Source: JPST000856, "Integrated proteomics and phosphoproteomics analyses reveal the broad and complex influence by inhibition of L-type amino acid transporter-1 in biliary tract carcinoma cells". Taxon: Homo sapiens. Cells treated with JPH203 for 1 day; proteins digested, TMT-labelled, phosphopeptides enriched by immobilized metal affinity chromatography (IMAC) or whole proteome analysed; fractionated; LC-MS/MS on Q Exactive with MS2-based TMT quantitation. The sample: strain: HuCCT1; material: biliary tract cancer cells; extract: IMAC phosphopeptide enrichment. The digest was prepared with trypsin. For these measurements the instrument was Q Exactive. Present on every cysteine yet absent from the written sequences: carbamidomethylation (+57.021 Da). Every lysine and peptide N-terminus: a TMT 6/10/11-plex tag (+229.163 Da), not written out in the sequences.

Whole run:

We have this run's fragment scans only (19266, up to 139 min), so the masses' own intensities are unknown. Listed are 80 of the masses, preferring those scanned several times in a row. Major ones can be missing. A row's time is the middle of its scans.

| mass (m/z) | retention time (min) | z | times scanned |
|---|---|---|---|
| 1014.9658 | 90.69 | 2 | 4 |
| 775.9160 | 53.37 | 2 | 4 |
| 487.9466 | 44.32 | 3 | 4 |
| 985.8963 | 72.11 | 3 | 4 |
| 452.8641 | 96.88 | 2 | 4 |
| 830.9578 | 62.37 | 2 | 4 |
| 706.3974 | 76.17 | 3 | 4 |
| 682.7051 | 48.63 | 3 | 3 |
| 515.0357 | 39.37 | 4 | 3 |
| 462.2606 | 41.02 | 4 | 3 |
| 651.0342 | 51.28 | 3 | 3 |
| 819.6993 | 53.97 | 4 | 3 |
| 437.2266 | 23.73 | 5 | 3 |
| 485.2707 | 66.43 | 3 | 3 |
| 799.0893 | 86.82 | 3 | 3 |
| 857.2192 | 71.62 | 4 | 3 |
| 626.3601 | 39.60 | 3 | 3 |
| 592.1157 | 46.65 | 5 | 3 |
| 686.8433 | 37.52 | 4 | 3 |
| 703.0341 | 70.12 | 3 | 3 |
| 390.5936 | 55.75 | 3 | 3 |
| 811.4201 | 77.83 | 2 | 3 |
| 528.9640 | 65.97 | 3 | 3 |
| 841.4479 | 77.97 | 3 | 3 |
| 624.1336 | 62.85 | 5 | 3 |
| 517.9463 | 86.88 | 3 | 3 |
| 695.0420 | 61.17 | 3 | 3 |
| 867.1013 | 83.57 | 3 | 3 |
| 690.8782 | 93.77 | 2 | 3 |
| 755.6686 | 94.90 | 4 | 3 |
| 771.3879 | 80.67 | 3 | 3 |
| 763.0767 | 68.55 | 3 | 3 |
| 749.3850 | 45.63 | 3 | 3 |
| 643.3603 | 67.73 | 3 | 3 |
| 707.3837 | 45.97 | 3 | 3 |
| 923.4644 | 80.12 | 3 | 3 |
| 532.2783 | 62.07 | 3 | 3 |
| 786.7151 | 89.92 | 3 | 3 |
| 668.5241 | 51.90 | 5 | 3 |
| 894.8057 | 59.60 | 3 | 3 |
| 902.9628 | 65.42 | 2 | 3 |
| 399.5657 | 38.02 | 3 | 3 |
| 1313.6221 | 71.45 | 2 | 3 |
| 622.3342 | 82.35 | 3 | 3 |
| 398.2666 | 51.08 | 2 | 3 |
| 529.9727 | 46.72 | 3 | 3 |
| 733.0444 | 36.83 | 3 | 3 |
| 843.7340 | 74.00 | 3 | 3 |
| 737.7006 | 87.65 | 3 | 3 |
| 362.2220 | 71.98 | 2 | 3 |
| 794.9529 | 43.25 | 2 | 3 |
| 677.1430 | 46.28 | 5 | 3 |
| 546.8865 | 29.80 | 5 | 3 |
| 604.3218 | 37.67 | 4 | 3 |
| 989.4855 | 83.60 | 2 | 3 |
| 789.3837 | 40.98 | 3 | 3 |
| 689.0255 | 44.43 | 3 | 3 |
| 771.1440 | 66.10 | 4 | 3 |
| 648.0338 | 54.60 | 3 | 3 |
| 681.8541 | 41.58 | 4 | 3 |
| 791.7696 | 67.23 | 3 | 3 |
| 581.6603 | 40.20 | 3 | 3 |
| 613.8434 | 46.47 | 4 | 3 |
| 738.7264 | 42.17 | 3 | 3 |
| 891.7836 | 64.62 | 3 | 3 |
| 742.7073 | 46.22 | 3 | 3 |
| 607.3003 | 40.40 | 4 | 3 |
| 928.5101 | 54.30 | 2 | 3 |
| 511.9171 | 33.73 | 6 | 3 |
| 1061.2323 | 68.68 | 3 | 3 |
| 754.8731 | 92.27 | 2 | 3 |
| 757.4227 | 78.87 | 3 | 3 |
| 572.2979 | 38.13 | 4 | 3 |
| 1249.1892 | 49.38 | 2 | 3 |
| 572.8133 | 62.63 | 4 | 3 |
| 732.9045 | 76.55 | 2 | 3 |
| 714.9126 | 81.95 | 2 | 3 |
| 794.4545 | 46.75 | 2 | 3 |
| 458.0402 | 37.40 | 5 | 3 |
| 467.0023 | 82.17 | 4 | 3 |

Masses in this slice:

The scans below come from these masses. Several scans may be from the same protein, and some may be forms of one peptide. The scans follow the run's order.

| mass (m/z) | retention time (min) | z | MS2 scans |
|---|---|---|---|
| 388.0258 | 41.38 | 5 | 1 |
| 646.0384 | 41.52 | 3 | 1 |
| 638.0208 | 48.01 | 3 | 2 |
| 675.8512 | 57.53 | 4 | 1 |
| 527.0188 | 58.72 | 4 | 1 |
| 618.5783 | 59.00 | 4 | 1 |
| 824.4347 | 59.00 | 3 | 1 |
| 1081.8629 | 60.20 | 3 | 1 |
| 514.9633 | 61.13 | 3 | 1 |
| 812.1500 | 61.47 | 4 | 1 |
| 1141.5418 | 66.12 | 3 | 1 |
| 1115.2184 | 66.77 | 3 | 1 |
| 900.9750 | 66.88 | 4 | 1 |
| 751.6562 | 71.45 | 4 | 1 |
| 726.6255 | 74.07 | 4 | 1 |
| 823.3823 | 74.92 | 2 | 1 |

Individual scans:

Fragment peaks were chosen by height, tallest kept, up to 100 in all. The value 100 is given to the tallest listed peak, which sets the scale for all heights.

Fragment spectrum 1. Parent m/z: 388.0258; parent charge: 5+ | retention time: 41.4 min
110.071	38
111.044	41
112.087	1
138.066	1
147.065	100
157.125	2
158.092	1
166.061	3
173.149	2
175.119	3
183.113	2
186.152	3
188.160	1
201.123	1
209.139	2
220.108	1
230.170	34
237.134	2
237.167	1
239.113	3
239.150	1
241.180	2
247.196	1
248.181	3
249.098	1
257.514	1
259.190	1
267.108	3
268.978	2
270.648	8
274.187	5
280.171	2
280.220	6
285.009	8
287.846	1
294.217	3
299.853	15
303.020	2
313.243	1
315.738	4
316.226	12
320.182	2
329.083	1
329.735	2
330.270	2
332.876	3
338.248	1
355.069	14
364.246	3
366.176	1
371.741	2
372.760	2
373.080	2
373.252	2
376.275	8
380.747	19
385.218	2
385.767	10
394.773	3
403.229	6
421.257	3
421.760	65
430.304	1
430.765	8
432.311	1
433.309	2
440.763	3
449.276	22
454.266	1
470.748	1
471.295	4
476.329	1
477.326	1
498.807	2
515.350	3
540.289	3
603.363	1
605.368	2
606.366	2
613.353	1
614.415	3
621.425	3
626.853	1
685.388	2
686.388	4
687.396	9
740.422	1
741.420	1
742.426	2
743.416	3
Fragment matches: b_4-H3PO4++ at 421.760 | immonium H at 110.071 | whole tag at 230.170 | y_5++ at 449.276 | y_4++ at 380.747 | y_5+++ at 299.853 | y_3++ at 316.226 | y_1+ at 376.275 | b_5-H3PO4++ at 471.295 | y_5-NH3++ at 440.763 | b_1++ at 294.217 | b_3-H3PO4++ at 364.246 | y_2-NH3+ at 515.350 | y_6+++ at 332.876 | y_3-NH3+ at 614.415 | y_6++ at 498.807 | b_2++ at 329.735 | y_4-H2O++ at 371.741 | EVR internal at 385.218 | immonium R-NH3 at 112.087 | VHE internal at 366.176 | b_4++ at 470.748
Rank 1: KAS[Phospho]DVHEVRK (very strong)
From: Pyruvate kinase PKM (PKM, P14618)

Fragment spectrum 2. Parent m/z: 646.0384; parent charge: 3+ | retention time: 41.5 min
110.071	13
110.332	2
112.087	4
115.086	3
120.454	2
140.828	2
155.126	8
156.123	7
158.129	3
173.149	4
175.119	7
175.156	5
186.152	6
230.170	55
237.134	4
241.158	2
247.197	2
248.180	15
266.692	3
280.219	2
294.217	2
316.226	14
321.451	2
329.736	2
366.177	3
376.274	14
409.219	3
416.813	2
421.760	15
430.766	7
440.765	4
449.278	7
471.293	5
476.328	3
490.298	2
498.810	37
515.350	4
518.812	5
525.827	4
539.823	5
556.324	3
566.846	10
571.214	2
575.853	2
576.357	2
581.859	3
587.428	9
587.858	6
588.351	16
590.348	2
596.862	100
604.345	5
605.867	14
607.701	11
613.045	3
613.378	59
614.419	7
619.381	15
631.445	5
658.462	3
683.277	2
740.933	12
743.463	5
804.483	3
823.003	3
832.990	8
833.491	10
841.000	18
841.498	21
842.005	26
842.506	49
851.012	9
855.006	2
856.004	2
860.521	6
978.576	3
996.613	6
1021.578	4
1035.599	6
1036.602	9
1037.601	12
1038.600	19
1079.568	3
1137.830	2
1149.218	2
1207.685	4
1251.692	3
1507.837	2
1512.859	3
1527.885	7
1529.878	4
Same neutral mass as scan 1, in a different charge state and at about the same time. The peaks in common include scan 1's b_1++, b_2++, y_1+, y_3++, y_5++ and y_6++.
Fragment matches: precursor-H3PO4+++ at 613.378 | whole tag at 230.170 | b_4-H3PO4+ at 842.506 | y_6++ at 498.810 | b_4-H3PO4++ at 421.760 | y_1+ at 376.274 | y_3++ at 316.226 | immonium H at 110.071 | b_1+ at 587.428 | y_3-NH3+ at 614.419 | y_5++ at 449.278 | y_6+ at 996.613 | b_5-H3PO4++ at 471.293 | y_4-NH3+ at 743.463 | b_6-H3PO4++ at 539.823 | y_3+ at 631.445 | b_7-H3PO4++ at 604.345 | immonium R-NH3 at 112.087 | y_2-NH3+ at 515.350 | b_7-H3PO4+ at 1207.685 | y_5-NH3++ at 440.765 | y_9-H3PO4+ at 1251.692 | VHE internal at 366.177 | b_2+ at 658.462 | y_7++ at 556.324 | y_2++ at 266.692 | b_1++ at 294.217 | y_6-NH3++ at 490.298 | b_2++ at 329.736
Rank 1: KAS[Phospho]DVHEVRK (very strong)
From: Pyruvate kinase PKM (PKM, P14618)

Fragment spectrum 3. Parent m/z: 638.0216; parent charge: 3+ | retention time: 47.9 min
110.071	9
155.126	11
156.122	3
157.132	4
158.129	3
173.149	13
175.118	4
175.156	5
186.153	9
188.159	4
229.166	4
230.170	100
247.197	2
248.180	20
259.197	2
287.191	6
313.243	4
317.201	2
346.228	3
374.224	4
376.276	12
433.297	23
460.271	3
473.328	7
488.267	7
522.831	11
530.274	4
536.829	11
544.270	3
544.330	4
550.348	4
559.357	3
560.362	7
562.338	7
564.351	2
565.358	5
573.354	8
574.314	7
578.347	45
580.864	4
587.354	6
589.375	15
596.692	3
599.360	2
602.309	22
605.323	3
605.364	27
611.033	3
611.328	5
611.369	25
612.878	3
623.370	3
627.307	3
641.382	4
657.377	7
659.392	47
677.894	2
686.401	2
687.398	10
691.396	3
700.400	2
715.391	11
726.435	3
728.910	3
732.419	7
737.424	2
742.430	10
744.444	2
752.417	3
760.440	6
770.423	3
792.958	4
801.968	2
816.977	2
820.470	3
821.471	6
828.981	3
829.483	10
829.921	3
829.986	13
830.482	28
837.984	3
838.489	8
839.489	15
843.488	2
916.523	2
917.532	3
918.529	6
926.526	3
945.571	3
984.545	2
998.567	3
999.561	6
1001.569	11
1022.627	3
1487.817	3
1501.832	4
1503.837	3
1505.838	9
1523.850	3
Fragment matches: whole tag at 230.170 | y_4+ at 659.392 | b_7-H3PO4++ at 578.347 | precursor-H3PO4+++ at 605.364 | y_2+ at 433.297 | b_4+ at 602.309 | y_1+ at 376.276 | b_6++ at 536.829 | b_5+ at 715.391 | y_5-H3PO4+ at 742.430 | a_5+ at 687.398 | y_3+ at 562.338 | b_3+ at 488.267 | a_4+ at 574.314 | b_1+ at 287.191 | y_4-H2O+ at 641.382 | b_2+ at 374.224 | y_3-H2O+ at 544.330 | y_6-H3PO4++ at 550.348 | b_9-H3PO4++ at 691.396 | a_2+ at 346.228 | a_3+ at 460.271 | a_1+ at 259.197
Rank 1: GSNNLKT[Phospho]PEGK (very strong)
From: Elongin-A (ELOA, Q14241)

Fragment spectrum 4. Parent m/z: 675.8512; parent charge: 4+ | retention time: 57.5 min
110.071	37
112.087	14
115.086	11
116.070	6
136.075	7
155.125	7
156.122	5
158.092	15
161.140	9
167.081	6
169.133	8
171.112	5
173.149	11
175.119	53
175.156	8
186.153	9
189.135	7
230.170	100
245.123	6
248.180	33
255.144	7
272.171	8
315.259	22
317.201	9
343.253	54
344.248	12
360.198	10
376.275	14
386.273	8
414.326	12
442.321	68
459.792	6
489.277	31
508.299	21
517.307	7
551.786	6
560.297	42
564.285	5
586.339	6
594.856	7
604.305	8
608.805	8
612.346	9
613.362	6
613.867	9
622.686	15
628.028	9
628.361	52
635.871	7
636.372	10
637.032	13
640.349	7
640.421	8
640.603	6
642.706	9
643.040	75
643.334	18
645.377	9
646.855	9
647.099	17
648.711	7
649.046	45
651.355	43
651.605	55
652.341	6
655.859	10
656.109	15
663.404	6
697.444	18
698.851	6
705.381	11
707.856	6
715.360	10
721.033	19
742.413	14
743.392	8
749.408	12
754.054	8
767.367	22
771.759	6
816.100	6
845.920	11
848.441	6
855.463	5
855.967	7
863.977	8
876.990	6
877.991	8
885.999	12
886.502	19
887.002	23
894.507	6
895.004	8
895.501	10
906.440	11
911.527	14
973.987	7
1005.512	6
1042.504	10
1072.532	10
Fragment matches: whole tag at 230.170 | b_2+ at 442.321 | precursor-H3PO4++++ 13C at 651.605 | b_1+ at 343.253 | y_1+ at 175.119 | precursor-H3PO4++++ at 651.355 | y_9++ at 560.297 | immonium H at 110.071 | y_4+ at 489.277 | a_1+ at 315.259 | y_6+ at 767.367 | b_5+ at 697.444 | y_11-H3PO4++ at 643.334 | y_1-NH3+ at 158.092 | immonium R-NH3 at 112.087 | b_12-H3PO4++ at 742.413 | a_2+ at 414.326 | y_7-NH3+ at 906.440 | y_5+ at 604.305 | b_4+ at 640.421 | immonium Y at 136.075 | b_9++ at 594.856 | y_2-NH3+ at 245.123 | b_9-NH3++ at 586.339 | y_9-NH3++ at 551.786 | y_12-H3PO4++ at 707.856 | y_8-NH3+ at 1005.512
Rank 1: LVPTGPTHREPS[Phospho]PVRYDNLSR (very strong)
From: Palmitoyltransferase ZDHHC5 (ZDHHC5, Q9C0B5)

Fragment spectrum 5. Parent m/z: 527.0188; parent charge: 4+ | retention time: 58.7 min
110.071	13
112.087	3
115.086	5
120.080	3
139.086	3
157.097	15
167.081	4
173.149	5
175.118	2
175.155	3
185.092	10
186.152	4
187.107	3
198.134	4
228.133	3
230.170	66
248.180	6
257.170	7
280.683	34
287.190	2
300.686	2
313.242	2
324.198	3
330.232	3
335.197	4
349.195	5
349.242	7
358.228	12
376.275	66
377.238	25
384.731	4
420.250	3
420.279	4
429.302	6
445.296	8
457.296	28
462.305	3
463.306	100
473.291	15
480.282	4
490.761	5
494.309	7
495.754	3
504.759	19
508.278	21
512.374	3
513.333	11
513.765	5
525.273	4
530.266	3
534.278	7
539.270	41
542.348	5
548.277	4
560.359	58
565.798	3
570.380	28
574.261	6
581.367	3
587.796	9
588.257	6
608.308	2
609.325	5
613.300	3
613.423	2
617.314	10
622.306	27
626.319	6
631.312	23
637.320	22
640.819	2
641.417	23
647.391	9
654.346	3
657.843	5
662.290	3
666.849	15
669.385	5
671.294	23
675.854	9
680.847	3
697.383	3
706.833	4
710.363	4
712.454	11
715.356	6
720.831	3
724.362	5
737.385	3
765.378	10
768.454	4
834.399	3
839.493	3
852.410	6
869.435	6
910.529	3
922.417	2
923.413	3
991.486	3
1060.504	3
Fragment matches: y_2+ at 463.306 | whole tag at 230.170 | y_1+ at 376.275 | y_3+ at 560.359 | b_7-H3PO4++ at 539.270 | y_3++ at 280.683 | b_1+ at 377.238 | b_9-H2O++ at 671.294 | b_9-H3PO4++ at 631.312 | b_3+ at 637.320 | b_2+ at 508.278 | b_6++ at 504.759 | PS-CO internal at 157.097 | PS internal at 185.092 | b_4+ at 765.378 | y_4+ at 647.391 | b_8-H3PO4++ at 587.796 | y_2-H2O+ at 445.296 | a_1+ at 349.242 | b_5+ at 852.410 | b_7++ at 588.257 | y_3-H2O+ at 542.348 | a_3+ at 609.325 | b_11-H3PO4++ at 724.362 | PS-H2O internal at 167.081 | a_2+ at 480.282 | immonium R-NH3 at 112.087 | immonium F at 120.080 | SV internal at 187.107 | b_6-NH3+ at 991.486 | b_5-H2O+ at 834.399 | a_4+ at 737.385 | b_6-H2O++ at 495.754 | b_10-H2O++ at 720.831 | y_4++ at 324.198 | b_10-H3PO4++ at 680.847
Rank 1: FMEQSRS[Phospho]PSVSPSK (very strong)
From: Syndetin (VPS50, Q96JG6)

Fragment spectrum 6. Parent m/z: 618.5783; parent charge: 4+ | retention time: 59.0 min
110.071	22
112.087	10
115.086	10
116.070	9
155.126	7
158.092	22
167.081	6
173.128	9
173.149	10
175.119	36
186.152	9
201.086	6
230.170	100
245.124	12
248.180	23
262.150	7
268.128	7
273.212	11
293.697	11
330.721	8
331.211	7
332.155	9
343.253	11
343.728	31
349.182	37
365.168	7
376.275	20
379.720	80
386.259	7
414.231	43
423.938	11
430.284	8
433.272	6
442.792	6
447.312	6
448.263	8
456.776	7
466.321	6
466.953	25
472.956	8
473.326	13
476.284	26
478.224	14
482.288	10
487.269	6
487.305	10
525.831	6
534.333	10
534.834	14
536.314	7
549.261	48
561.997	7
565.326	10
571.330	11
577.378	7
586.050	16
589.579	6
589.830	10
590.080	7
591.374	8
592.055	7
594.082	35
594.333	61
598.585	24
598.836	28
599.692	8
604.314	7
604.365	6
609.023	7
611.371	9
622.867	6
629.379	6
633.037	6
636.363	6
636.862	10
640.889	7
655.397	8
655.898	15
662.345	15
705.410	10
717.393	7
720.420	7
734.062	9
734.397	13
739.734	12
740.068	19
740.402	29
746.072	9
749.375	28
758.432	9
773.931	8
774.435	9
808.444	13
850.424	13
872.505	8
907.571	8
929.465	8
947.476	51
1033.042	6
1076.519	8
Fragment matches: whole tag at 230.170 | b_5++ at 379.720 | precursor-H3PO4++++ 13C at 594.333 | y_9+ at 947.476 | y_5+ at 549.261 | b_6-H3PO4++ at 414.231 | y_3+ at 349.182 | y_1+ at 175.119 | precursor-H3PO4++++ at 594.082 | y_7+ at 749.375 | y_1-NH3+ at 158.092 | y_6+ at 662.345 | y_4+ at 478.224 | y_13-H3PO4++ at 808.444 | y_8+ at 850.424 | y_2-NH3+ at 245.124 | b_3++ at 293.697 | b_1+ at 343.253 | immonium R-NH3 at 112.087 | y_12++ 13C at 774.435 | y_3-NH3+ at 332.155 | b_5+ at 758.432 | y_12++ at 773.931 | b_2+ at 430.284 | y_9-H2O+ at 929.465 | y_10+ at 1076.519 | y_2+ at 262.150 | y_11++ at 717.393
Rank 1: LSRGDS[Phospho]LKEPTSIAESSR (very strong)
From: Palmitoyltransferase ZDHHC5 (ZDHHC5, Q9C0B5)

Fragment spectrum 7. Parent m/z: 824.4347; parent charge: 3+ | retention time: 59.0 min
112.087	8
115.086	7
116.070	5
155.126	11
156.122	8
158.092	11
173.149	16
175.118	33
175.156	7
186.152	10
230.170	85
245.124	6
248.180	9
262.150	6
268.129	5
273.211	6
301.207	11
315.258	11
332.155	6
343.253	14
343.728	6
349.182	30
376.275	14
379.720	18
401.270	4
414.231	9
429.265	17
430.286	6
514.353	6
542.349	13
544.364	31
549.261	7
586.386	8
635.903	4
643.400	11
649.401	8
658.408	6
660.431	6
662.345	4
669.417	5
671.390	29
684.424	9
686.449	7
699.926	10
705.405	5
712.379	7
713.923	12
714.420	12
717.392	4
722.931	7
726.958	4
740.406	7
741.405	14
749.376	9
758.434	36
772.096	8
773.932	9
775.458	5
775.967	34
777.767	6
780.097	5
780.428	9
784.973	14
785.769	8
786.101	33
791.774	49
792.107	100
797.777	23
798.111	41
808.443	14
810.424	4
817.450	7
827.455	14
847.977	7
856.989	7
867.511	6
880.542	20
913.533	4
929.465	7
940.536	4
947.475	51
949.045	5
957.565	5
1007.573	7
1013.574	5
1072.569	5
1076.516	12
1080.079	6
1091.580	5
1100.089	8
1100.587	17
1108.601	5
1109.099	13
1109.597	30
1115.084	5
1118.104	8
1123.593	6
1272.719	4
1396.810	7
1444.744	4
The same neutral mass as scan 6, in a different charge state and at about the same time. Recurring here: that scan's y_3+, y_5+, y_6+, y_7+, y_9+, y_10+, y_11++ and y_12++.
Fragment matches: precursor-H3PO4+++ 13C at 792.107 | whole tag at 230.170 | y_9+ at 947.475 | precursor-H3PO4+++ at 791.774 | b_5+ at 758.434 | y_1+ at 175.118 | y_3+ at 349.182 | b_5++ at 379.720 | b_1+ at 343.253 | b_5-NH3+ at 741.405 | b_6-H3PO4+ at 827.455 | y_13-H3PO4++ at 808.443 | b_9-H3PO4++ 13C at 714.420 | b_9-H3PO4++ at 713.923 | y_10+ at 1076.516 | b_4+ at 643.400 | y_1-NH3+ at 158.092 | a_1+ at 315.258 | y_12++ at 773.932 | y_7+ at 749.376 | b_6-H3PO4++ at 414.231 | b_8-H3PO4++ at 649.401 | b_3+ at 586.386 | immonium R-NH3 at 112.087 | y_5+ at 549.261 | y_9-H2O+ at 929.465 | y_2+ at 262.150 | y_3-NH3+ at 332.155 | y_2-NH3+ at 245.124 | b_2+ at 430.286 | y_11++ at 717.392 | y_6+ at 662.345 | b_7-H3PO4+ at 940.536
Rank 1: LSRGDS[Phospho]LKEPTSIAESSR (very strong)
From: Palmitoyltransferase ZDHHC5 (ZDHHC5, Q9C0B5)

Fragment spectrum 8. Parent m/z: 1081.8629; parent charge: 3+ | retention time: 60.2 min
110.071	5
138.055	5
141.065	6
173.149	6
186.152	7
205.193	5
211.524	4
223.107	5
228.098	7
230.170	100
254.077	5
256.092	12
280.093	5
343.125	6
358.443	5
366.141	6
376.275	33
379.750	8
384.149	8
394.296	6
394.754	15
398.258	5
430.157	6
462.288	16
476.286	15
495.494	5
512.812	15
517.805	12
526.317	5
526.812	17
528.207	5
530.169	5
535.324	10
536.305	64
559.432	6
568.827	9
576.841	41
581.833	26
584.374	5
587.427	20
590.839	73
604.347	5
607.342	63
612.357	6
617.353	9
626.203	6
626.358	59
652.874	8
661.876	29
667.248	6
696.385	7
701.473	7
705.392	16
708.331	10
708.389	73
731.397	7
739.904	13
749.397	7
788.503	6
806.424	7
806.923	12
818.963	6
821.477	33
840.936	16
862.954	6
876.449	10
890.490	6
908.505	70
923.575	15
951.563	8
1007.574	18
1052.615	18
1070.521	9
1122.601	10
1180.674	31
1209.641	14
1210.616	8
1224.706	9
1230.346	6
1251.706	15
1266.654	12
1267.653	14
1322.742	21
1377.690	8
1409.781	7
Fragment matches: whole tag at 230.170 | y_4+ at 708.389 | b_7++ at 590.839 | y_6+ at 908.505 | y_2+ at 536.305 | y_3+ at 607.342 | b_8++ at 626.358 | y_5+ at 821.477 | y_1+ at 376.275 | b_7+ at 1180.674 | b_9++ at 661.876 | b_7-H2O++ at 581.833 | b_9+ at 1322.742 | b_1+ at 587.427 | y_7+ at 1007.574 | b_6+ at 1052.615 | b_6++ at 526.812 | b_13-H3PO4++ at 840.936 | b_10++ at 705.392 | b_4++ at 394.754 | b_5++ at 476.286 | a_5+ at 923.575 | b_8+ at 1251.706 | y_9+ at 1209.641 | y_10+ 13C at 1267.653 | b_11-H2O++ at 739.904 | b_12++ 13C at 806.923 | y_10+ at 1266.654 | b_6-H2O++ at 517.805 | y_8+ at 1122.601 | b_14-H3PO4++ at 876.449 | b_8-H2O++ at 617.353 | b_5+ at 951.563 | y_11-NH3+ at 1377.690 | b_9-H2O++ at 652.874 | b_10+ at 1409.781 | b_10-H2O++ at 696.385 | b_12++ at 806.424 | b_3+ at 701.473 | a_1+ at 559.432 | b_4+ at 788.503 | y_6-H2O+ at 890.490
Rank 1: KGGSYTQAASSDS[Phospho]AQGSDVSLTACK (weak); or KGGSYTQAASS[Phospho]DSAQGSDVSLTACK (weak)
Too few site-determining ions to place the modification firmly.
From: HLA class I histocompatibility antigen, A alpha chain (HLA-A, P04439)

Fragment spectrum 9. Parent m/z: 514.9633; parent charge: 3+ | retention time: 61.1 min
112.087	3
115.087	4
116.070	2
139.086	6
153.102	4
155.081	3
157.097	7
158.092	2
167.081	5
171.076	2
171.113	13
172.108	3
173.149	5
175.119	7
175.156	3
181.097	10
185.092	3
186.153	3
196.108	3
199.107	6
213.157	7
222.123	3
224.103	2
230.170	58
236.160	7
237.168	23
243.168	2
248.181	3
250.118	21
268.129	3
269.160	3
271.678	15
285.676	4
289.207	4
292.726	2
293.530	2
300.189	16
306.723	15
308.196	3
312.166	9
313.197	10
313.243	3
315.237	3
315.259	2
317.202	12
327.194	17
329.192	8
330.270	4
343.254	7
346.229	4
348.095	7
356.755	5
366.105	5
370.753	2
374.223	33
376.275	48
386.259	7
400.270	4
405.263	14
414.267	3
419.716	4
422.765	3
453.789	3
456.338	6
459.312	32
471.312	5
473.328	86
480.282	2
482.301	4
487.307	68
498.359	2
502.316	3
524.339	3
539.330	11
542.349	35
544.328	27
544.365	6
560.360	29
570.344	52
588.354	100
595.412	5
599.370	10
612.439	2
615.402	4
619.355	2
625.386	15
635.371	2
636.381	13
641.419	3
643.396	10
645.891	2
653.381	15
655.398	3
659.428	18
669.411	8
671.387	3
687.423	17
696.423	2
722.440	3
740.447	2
Fragment matches: whole tag at 230.170 | b_3++ at 306.723 | b_5-H3PO4++ at 405.263 | y_6+ at 636.381 | y_5+ at 539.330 | y_3-NH3+ at 312.166 | y_3+ at 329.192 | b_1+ at 343.254 | y_1+ at 175.119 | b_2+ at 456.338 | b_3-NH3+ at 595.412 | precursor-H3PO4+++ at 482.301 | immonium R-NH3 at 112.087 | b_6-H3PO4++ at 453.789 | b_7-H3PO4++ at 502.316 | y_1-NH3+ at 158.092 | b_4++ at 370.753 | a_1+ at 315.259 | b_3+ at 612.439 | y_6-NH3+ at 619.355
Rank 1: LLRQS[Phospho]PPLPGR (strong)
From: Palmitoyltransferase ZDHHC5 (ZDHHC5, Q9C0B5)

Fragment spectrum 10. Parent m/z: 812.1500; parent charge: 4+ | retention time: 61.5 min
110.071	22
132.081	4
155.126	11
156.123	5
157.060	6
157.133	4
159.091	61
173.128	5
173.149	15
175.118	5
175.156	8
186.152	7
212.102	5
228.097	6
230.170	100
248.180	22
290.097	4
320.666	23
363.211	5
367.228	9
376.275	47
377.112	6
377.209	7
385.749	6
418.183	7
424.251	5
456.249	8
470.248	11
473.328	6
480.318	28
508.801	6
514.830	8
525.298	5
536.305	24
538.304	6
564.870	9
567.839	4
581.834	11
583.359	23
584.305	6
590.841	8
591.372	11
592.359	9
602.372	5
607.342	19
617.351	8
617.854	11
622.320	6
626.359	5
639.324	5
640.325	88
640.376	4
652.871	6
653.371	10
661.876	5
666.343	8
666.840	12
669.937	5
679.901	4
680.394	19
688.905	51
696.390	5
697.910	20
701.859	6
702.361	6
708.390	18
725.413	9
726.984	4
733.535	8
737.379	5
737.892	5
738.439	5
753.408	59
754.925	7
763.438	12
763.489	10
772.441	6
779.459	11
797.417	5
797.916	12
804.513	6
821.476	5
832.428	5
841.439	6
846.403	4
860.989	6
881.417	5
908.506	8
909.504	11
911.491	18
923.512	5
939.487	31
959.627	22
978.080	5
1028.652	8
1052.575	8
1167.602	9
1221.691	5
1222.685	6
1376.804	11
Fragment matches: whole tag at 230.170 | y_1+ at 376.275 | y_2+ at 536.305 | y_3+ at 607.342 | y_4+ at 708.390 | b_8++ 13C at 666.840 | b_12-H3PO4++ 13C at 797.916 | y_6+ 13C at 909.504 | b_7-H3PO4++ at 581.834 | b_8-H3PO4++ 13C at 617.854 | b_9-H3PO4++ 13C at 653.371 | y_6+ at 908.506 | b_8-H3PO4++ at 617.351 | b_8++ at 666.343 | b_9++ 13C at 702.361 | b_9-H3PO4++ at 652.871 | b_4-H3PO4++ at 385.749 | b_9++ at 701.859 | b_10-H3PO4++ at 696.390 | b_12-H3PO4++ at 797.417 | y_5+ at 821.476 | b_12++ at 846.403
Rank 1: KGGS[Phospho]YTQAASSDSAQGSDVSLTACK with an M+2 precursor (strong); or KGGSYT[Phospho]QAASSDSAQGSDVSLTACK with an M+2 precursor (very weak)
Too few site-determining ions to place the modification firmly.
From: HLA class I histocompatibility antigen, A alpha chain (HLA-A, P04439)

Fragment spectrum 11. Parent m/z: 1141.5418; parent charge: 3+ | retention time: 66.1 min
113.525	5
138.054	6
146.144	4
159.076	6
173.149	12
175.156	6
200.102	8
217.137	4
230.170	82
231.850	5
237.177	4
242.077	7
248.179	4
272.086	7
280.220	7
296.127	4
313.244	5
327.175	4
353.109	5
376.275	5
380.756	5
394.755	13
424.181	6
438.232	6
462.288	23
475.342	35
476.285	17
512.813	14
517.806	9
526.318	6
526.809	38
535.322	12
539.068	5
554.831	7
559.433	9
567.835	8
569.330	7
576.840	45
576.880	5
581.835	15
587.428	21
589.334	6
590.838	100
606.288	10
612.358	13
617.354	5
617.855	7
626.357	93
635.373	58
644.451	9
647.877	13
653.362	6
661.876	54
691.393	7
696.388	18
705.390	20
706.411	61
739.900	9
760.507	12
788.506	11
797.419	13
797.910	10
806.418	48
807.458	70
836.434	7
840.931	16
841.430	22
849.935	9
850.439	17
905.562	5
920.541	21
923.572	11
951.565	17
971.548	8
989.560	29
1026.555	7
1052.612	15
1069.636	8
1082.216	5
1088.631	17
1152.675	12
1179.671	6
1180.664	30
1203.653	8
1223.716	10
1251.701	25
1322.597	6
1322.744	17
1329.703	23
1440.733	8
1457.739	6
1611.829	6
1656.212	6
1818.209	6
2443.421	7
Fragment matches: b_7++ at 590.838 | b_8++ at 626.357 | whole tag at 230.170 | y_5+ at 807.458 | y_4+ at 706.411 | y_3+ at 635.373 | b_9++ at 661.876 | b_12++ at 806.418 | b_6++ at 526.809 | y_2+ at 475.342 | b_7+ at 1180.664 | y_7-H3PO4+ at 989.560 | b_8+ at 1251.701 | b_13-NH3++ at 841.430 | b_1+ at 587.428 | y_6+ at 920.541 | b_10++ at 705.390 | b_10-H2O++ at 696.388 | b_9+ at 1322.744 | y_8-H3PO4+ at 1088.631 | b_13++ 13C at 850.439 | b_5++ at 476.285 | b_5+ at 951.565 | b_13-H2O++ at 840.931 | b_7-H2O++ at 581.835 | b_6+ at 1052.612 | b_12-H2O++ at 797.419 | b_4++ at 394.755 | a_7+ at 1152.675 | a_4+ at 760.507 | a_5+ at 923.572 | b_4+ at 788.506 | a_8+ at 1223.716 | b_12-NH3++ at 797.910 | b_13++ at 849.935 | a_1+ at 559.433 | b_6-H2O++ at 517.806 | b_11-H2O++ at 739.900 | b_2+ at 644.451 | QA internal at 200.102 | y_9-H3PO4+ at 1203.653 | b_8-H2O++ 13C at 617.855 | b_12+ at 1611.829 | b_9-NH3++ at 653.362 | ACK internal at 589.334 | AS internal at 159.076 | b_8-H2O++ at 617.354
Rank 1: KGGSYTQAASSDSAQGS[Phospho]DVS[Phospho]LTACKV (weak); or KGGSYTQAASSDS[Phospho]AQGSDVS[Phospho]LTACKV (very weak); or KGGSYTQAASS[Phospho]DSAQGSDVS[Phospho]LTACKV (very weak)
Too few site-determining ions to place the modification firmly.
From: HLA class I histocompatibility antigen, A alpha chain (HLA-A, P04439)

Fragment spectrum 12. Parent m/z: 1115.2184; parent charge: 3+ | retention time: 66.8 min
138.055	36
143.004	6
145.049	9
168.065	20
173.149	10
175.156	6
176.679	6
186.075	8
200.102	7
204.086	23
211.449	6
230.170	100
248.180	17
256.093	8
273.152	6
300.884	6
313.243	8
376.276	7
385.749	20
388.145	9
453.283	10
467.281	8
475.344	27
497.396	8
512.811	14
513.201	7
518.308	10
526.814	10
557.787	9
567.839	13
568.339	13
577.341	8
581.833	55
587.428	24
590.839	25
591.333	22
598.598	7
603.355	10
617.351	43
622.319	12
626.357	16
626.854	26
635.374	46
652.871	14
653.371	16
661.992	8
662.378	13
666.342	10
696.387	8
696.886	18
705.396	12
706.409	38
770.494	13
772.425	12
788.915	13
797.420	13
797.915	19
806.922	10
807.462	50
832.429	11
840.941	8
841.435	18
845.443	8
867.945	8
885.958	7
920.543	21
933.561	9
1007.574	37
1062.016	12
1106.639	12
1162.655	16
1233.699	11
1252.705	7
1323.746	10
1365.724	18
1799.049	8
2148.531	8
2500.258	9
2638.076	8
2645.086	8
Fragment matches: whole tag at 230.170 | b_7-H3PO4++ at 581.833 | y_5+ at 807.462 | y_3+ at 635.374 | b_8-H3PO4++ at 617.351 | y_4+ at 706.409 | y_7+ at 1007.574 | y_2+ at 475.344 | b_1+ at 587.428 | y_6+ at 920.543 | b_4-H3PO4++ at 385.749 | b_12-H3PO4++ 13C at 797.915 | y_11+ at 1365.724 | b_10-H3PO4++ 13C at 696.886 | b_13-H3PO4++ 13C at 841.435 | b_9-H3PO4++ 13C at 653.371 | b_7-H3PO4+ at 1162.655 | b_9-H3PO4++ at 652.871 | b_4-H3PO4+ at 770.494 | b_12-H3PO4++ at 797.420 | y_8+ at 1106.639 | b_8-H3PO4+ at 1233.699 | b_8++ at 666.342 | b_6-H2O++ at 557.787 | b_5-H3PO4+ at 933.561 | QGSD internal at 388.145 | b_5-H3PO4++ at 467.281 | b_10-H3PO4++ at 696.387 | b_13-H3PO4++ at 840.941 | QA internal at 200.102
Rank 1: KGGS[Phospho]YTQAASSDSAQGSDVSLTACKV with an M+1 precursor (very strong)
From: HLA class I histocompatibility antigen, A alpha chain (HLA-A, P04439)

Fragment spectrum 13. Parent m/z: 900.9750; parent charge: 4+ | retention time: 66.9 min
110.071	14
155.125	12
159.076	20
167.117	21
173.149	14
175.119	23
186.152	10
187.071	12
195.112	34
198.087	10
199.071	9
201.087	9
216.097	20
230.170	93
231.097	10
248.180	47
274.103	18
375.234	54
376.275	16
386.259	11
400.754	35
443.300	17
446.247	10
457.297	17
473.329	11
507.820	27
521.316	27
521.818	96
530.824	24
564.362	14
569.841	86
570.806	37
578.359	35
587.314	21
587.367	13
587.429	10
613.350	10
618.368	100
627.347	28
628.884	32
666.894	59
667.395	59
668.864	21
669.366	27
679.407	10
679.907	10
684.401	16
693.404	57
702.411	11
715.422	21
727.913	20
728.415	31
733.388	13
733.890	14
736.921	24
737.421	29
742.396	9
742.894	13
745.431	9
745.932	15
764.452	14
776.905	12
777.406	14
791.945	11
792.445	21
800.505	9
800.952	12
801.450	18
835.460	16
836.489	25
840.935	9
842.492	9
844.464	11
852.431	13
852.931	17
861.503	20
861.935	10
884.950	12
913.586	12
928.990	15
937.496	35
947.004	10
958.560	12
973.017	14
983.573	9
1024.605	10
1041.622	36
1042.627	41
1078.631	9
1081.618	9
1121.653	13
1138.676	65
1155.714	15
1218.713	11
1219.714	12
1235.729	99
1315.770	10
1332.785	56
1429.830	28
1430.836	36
Fragment matches: y_9++ at 618.368 | y_9+ at 1235.729 | b_6-H3PO4++ at 521.818 | whole tag at 230.170 | y_8++ at 569.841 | y_8+ at 1138.676 | PKPD internal at 667.395 | y_10++ at 666.894 | b_9-H3PO4++ at 693.404 | y_10+ at 1332.785 | y_3+ at 375.234 | b_6-H3PO4+ at 1042.627 | b_6++ at 570.806 | y_11+ 13C at 1430.836 | y_7+ at 1041.622 | b_7-H3PO4++ at 578.359 | b_4-H3PO4++ at 400.754 | b_14-H3PO4++ at 937.496 | PP internal at 195.112 | b_8-H3PO4++ at 628.884 | b_10-H3PO4++ 13C at 737.421 | y_11+ at 1429.830 | b_7++ at 627.347 | y_7++ at 521.316 | b_8-H2O++ 13C at 669.366 | b_10-H3PO4++ at 736.921 | y_1+ at 175.119 | b_8-H2O++ at 668.864 | y_5+ at 587.314 | y_11++ at 715.422 | PP-CO internal at 167.117 | SA internal at 159.076 | SQ internal at 216.097 | PPPKPD internal at 861.503 | b_11-H3PO4++ 13C at 801.450 | SAD internal at 274.103 | b_5-H3PO4++ at 457.297 | b_7-H3PO4+ at 1155.714 | b_10-H2O++ 13C at 777.406 | PPKPD internal at 764.452 | b_9-H2O++ 13C at 733.890 | b_15-H3PO4++ at 973.017 | b_9++ 13C at 742.894 | b_9-H2O++ at 733.388 | y_8-NH3+ at 1121.653 | AD internal at 187.071 | b_5-H3PO4+ at 913.586 | b_10-H2O++ at 776.905 | y_9-NH3+ 13C at 1219.714 | b_11-H3PO4++ at 800.952 | y_9-NH3+ at 1218.713 | b_12-H3PO4++ at 844.464 | TE internal at 231.097 | y_7-NH3+ at 1024.605 | SQ-H2O internal at 198.087 | b_9++ at 742.396 | AE internal at 201.087 | b_4-H3PO4+ at 800.505 | b_11-H2O++ at 840.935
Rank 1: S[Phospho]KGSLEITESQSADAEPPPPPKPDLSR (strong); or SKGS[Phospho]LEITESQSADAEPPPPPKPDLSR (very weak)
Too few site-determining ions to place the modification firmly.
From: Palmitoyltransferase ZDHHC5 (ZDHHC5, Q9C0B5)

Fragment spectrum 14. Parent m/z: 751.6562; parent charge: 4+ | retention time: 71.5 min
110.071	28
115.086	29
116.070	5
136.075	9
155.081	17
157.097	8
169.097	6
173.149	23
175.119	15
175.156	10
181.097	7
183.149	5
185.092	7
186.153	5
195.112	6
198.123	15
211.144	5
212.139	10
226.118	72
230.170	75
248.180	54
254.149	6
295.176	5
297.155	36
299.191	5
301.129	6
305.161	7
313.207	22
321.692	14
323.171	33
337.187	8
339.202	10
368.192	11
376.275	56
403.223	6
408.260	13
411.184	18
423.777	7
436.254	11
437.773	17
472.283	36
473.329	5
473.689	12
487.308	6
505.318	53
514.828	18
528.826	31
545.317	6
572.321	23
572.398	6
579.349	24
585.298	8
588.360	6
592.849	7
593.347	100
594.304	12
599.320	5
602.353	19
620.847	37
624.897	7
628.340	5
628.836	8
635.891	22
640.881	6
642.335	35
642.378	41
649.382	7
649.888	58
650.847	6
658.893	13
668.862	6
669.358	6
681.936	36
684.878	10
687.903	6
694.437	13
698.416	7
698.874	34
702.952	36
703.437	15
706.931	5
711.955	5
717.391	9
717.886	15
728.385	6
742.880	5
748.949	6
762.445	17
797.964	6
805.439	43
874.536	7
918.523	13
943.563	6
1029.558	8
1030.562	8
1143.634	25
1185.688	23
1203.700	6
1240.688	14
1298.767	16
Fragment matches: b_7-H3PO4++ at 593.347 | whole tag at 230.170 | PQ internal at 226.118 | b_8-H3PO4++ at 649.888 | y_1+ at 376.275 | y_2+ at 505.318 | y_4+ at 805.439 | y_3+ at 642.378 | y_8++ at 620.847 | b_5-H3PO4++ at 472.283 | PQA internal at 297.155 | b_7++ at 642.335 | b_8++ at 698.874 | PPQ internal at 323.171 | b_6-H3PO4++ at 528.826 | immonium H at 110.071 | y_7+ at 1143.634 | y_7++ at 572.321 | b_7-H3PO4+ at 1185.688 | b_4++ at 437.773 | b_10-H3PO4++ at 762.445 | b_8-H3PO4+ at 1298.767 | PQ-CO internal at 198.123 | y_8+ at 1240.688 | y_3++ at 321.692 | y_5+ at 918.523 | PQAA internal at 368.192 | PPQI internal at 436.254 | LPQ internal at 339.202 | immonium Y at 136.075 | AAPP internal at 337.187 | y_6-NH3+ 13C at 1030.562 | y_6-NH3+ at 1029.558 | b_9-H3PO4++ at 698.416 | b_4+ at 874.536 | b_5-H3PO4+ at 943.563 | b_11-H3PO4++ at 797.964 | AP internal at 169.097 | PP internal at 195.112 | y_2-H2O+ at 487.308 | y_4++ at 403.223 | YH internal at 301.129 | LP internal at 211.144 | PPQIY internal at 599.320 | LP-CO internal at 183.149
Rank 1: AKSES[Phospho]LELPQAAPPQIYHEK (very strong)
From: Josephin-1 (JOSD1, Q15040)

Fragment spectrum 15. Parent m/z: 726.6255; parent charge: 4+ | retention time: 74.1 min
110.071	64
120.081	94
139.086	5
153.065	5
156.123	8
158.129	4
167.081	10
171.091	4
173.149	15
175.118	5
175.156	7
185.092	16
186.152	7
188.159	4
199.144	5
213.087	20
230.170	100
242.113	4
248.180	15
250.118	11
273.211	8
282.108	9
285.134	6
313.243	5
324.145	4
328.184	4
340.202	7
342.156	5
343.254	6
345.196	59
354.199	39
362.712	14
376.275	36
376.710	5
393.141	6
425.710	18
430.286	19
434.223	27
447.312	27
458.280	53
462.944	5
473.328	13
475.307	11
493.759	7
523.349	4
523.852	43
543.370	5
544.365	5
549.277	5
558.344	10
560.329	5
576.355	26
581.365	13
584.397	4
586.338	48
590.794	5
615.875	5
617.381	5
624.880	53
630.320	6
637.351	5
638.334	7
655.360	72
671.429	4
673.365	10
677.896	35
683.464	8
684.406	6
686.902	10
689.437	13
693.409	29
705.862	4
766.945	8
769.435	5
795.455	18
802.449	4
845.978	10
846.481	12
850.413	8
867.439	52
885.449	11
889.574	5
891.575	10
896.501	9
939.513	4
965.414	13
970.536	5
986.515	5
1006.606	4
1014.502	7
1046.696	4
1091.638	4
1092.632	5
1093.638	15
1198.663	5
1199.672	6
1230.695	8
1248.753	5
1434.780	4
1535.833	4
Fragment matches: whole tag at 230.170 | immonium F at 120.081 | b_4-H3PO4+ at 655.360 | immonium H at 110.071 | b_1+ at 345.196 | b_2+ at 458.280 | y_7++ at 624.880 | b_6-H3PO4+ at 867.439 | b_3+ at 586.338 | y_5++ at 523.852 | y_1+ at 376.275 | y_8++ at 693.409 | y_2+ at 447.312 | y_3+ at 576.355 | PD internal at 213.087 | a_2+ at 430.286 | y_10++ at 795.455 | PD-CO internal at 185.092 | b_6+ at 965.414 | y_6++ at 581.365 | y_4+ at 689.437 | y_11++ 13C at 846.481 | y_11++ at 845.978 | a_3+ at 558.344 | y_12++ at 896.501 | y_9++ at 766.945 | b_7-H3PO4+ at 1014.502 | FH internal at 285.134 | y_8-H2O++ at 684.406 | y_7+ at 1248.753 | y_7-H2O++ at 615.875 | GFH internal at 342.156 | y_4-H2O+ at 671.429 | y_5+ at 1046.696
Rank 1: DLQS[Phospho]PDFTTGFHSDKIEAK (very strong)
From: Inhibitor of Bruton tyrosine kinase (IBTK, Q9P2D0)

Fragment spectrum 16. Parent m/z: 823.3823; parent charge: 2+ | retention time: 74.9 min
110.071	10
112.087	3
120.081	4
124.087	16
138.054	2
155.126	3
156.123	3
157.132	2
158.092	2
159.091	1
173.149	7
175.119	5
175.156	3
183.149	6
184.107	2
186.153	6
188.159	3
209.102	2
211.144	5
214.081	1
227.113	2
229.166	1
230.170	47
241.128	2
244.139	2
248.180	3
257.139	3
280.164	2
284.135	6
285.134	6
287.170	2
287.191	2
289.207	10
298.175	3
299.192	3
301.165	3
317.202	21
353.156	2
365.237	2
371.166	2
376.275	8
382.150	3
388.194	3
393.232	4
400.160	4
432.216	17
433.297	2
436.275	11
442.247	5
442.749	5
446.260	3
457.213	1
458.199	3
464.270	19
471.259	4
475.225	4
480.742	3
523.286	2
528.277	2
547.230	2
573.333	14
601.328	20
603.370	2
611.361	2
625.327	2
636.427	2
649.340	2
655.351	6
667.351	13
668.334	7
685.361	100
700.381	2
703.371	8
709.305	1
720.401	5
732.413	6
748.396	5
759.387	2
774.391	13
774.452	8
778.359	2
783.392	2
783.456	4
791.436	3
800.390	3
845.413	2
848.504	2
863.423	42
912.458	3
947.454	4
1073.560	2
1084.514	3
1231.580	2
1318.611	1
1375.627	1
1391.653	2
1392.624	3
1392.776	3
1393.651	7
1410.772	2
Fragment matches: y_7-H3PO4+ at 685.361 | whole tag at 230.170 | b_5+ at 863.423 | b_1+ at 317.202 | b_3+ at 601.328 | b_2+ at 464.270 | a_3+ at 573.333 | precursor-H3PO4++ at 774.391 | a_2+ at 436.275 | a_1+ at 289.207 | immonium H at 110.071 | PL-CO internal at 183.149 | FH internal at 285.134 | PL internal at 211.144 | b_4+ at 748.396 | a_4+ at 720.401 | y_1+ at 175.119 | y_5-H3PO4+ at 475.225 | HFD internal at 400.160 | immonium F at 120.081 | y_9-H3PO4+ at 947.454 | PLS internal at 298.175 | y_8-H3PO4+ at 800.390 | FH-CO internal at 257.139 | b_2-H2O+ at 446.260 | y_3-H3PO4+ at 301.165 | immonium R-NH3 at 112.087 | b_6++ at 480.742 | y_4-H3PO4+ at 388.194 | y_10-H3PO4+ at 1084.514 | b_7-H2O++ at 528.277 | y_1-NH3+ at 158.092 | y_11-H3PO4+ at 1231.580 | PLS-H2O internal at 280.164 | y_2-H3PO4+ at 244.139 | b_5-H2O+ at 845.413 | FHFD internal at 547.230 | b_7+ at 1073.560
Rank 1: SFHFDPLSSGS[Phospho]R (moderate); or SFHFDPLSS[Phospho]GSR (very weak)
Too few site-determining ions to place the modification firmly.
From: Palmitoyltransferase ZDHHC5 (ZDHHC5, Q9C0B5)

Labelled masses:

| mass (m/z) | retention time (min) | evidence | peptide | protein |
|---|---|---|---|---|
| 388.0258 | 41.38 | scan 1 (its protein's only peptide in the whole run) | KAS[Phospho]DVHEVRK | PKM (rests on one peptide) |
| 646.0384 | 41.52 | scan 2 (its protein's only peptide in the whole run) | KAS[Phospho]DVHEVRK | PKM (rests on one peptide) |
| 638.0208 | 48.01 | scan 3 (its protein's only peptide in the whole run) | GSNNLKT[Phospho]PEGK | ELOA (rests on one peptide) |
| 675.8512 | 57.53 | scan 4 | LVPTGPTHREPS[Phospho]PVRYDNLSR | ZDHHC5 |
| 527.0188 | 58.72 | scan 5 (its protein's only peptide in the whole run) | FMEQSRS[Phospho]PSVSPSK | VPS50 (rests on one peptide) |
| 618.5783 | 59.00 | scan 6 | LSRGDS[Phospho]LKEPTSIAESSR | ZDHHC5 |
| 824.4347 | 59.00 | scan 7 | LSRGDS[Phospho]LKEPTSIAESSR | ZDHHC5 |
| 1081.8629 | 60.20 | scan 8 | KGGSYTQAASSDS[Phospho]AQGSDVSLTACK (site uncertain) | HLA-A |
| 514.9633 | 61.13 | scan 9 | LLRQS[Phospho]PPLPGR | ZDHHC5 |
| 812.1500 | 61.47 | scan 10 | KGGS[Phospho]YTQAASSDSAQGSDVSLTACK with an M+2 precursor (site uncertain) | HLA-A |
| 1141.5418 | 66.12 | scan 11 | KGGSYTQAASSDSAQGS[Phospho]DVS[Phospho]LTACKV (site uncertain) | HLA-A |
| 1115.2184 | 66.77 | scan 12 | KGGS[Phospho]YTQAASSDSAQGSDVSLTACKV with an M+1 precursor | HLA-A |
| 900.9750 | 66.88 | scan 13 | S[Phospho]KGSLEITESQSADAEPPPPPKPDLSR (site uncertain) | ZDHHC5 |
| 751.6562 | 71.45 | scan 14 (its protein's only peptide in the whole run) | AKSES[Phospho]LELPQAAPPQIYHEK | JOSD1 (rests on one peptide) |
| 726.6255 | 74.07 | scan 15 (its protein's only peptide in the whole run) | DLQS[Phospho]PDFTTGFHSDKIEAK | IBTK (rests on one peptide) |
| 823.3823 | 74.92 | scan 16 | SFHFDPLSSGS[Phospho]R (site uncertain) | ZDHHC5 |

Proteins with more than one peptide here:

- Scans 4, 6, 7, 9, 13 and 16: 5 peptides of Palmitoyltransferase ZDHHC5 (ZDHHC5, Q9C0B5). These scans cover residues 296-322, 375-392, 415-426, 518-538 and 550-560 of its 715 residues.
- Scans 8, 10, 11 and 12: 2 peptides of HLA class I histocompatibility antigen, A alpha chain (HLA-A, P04439). These scans cover residues 340-365 of its 365 residues.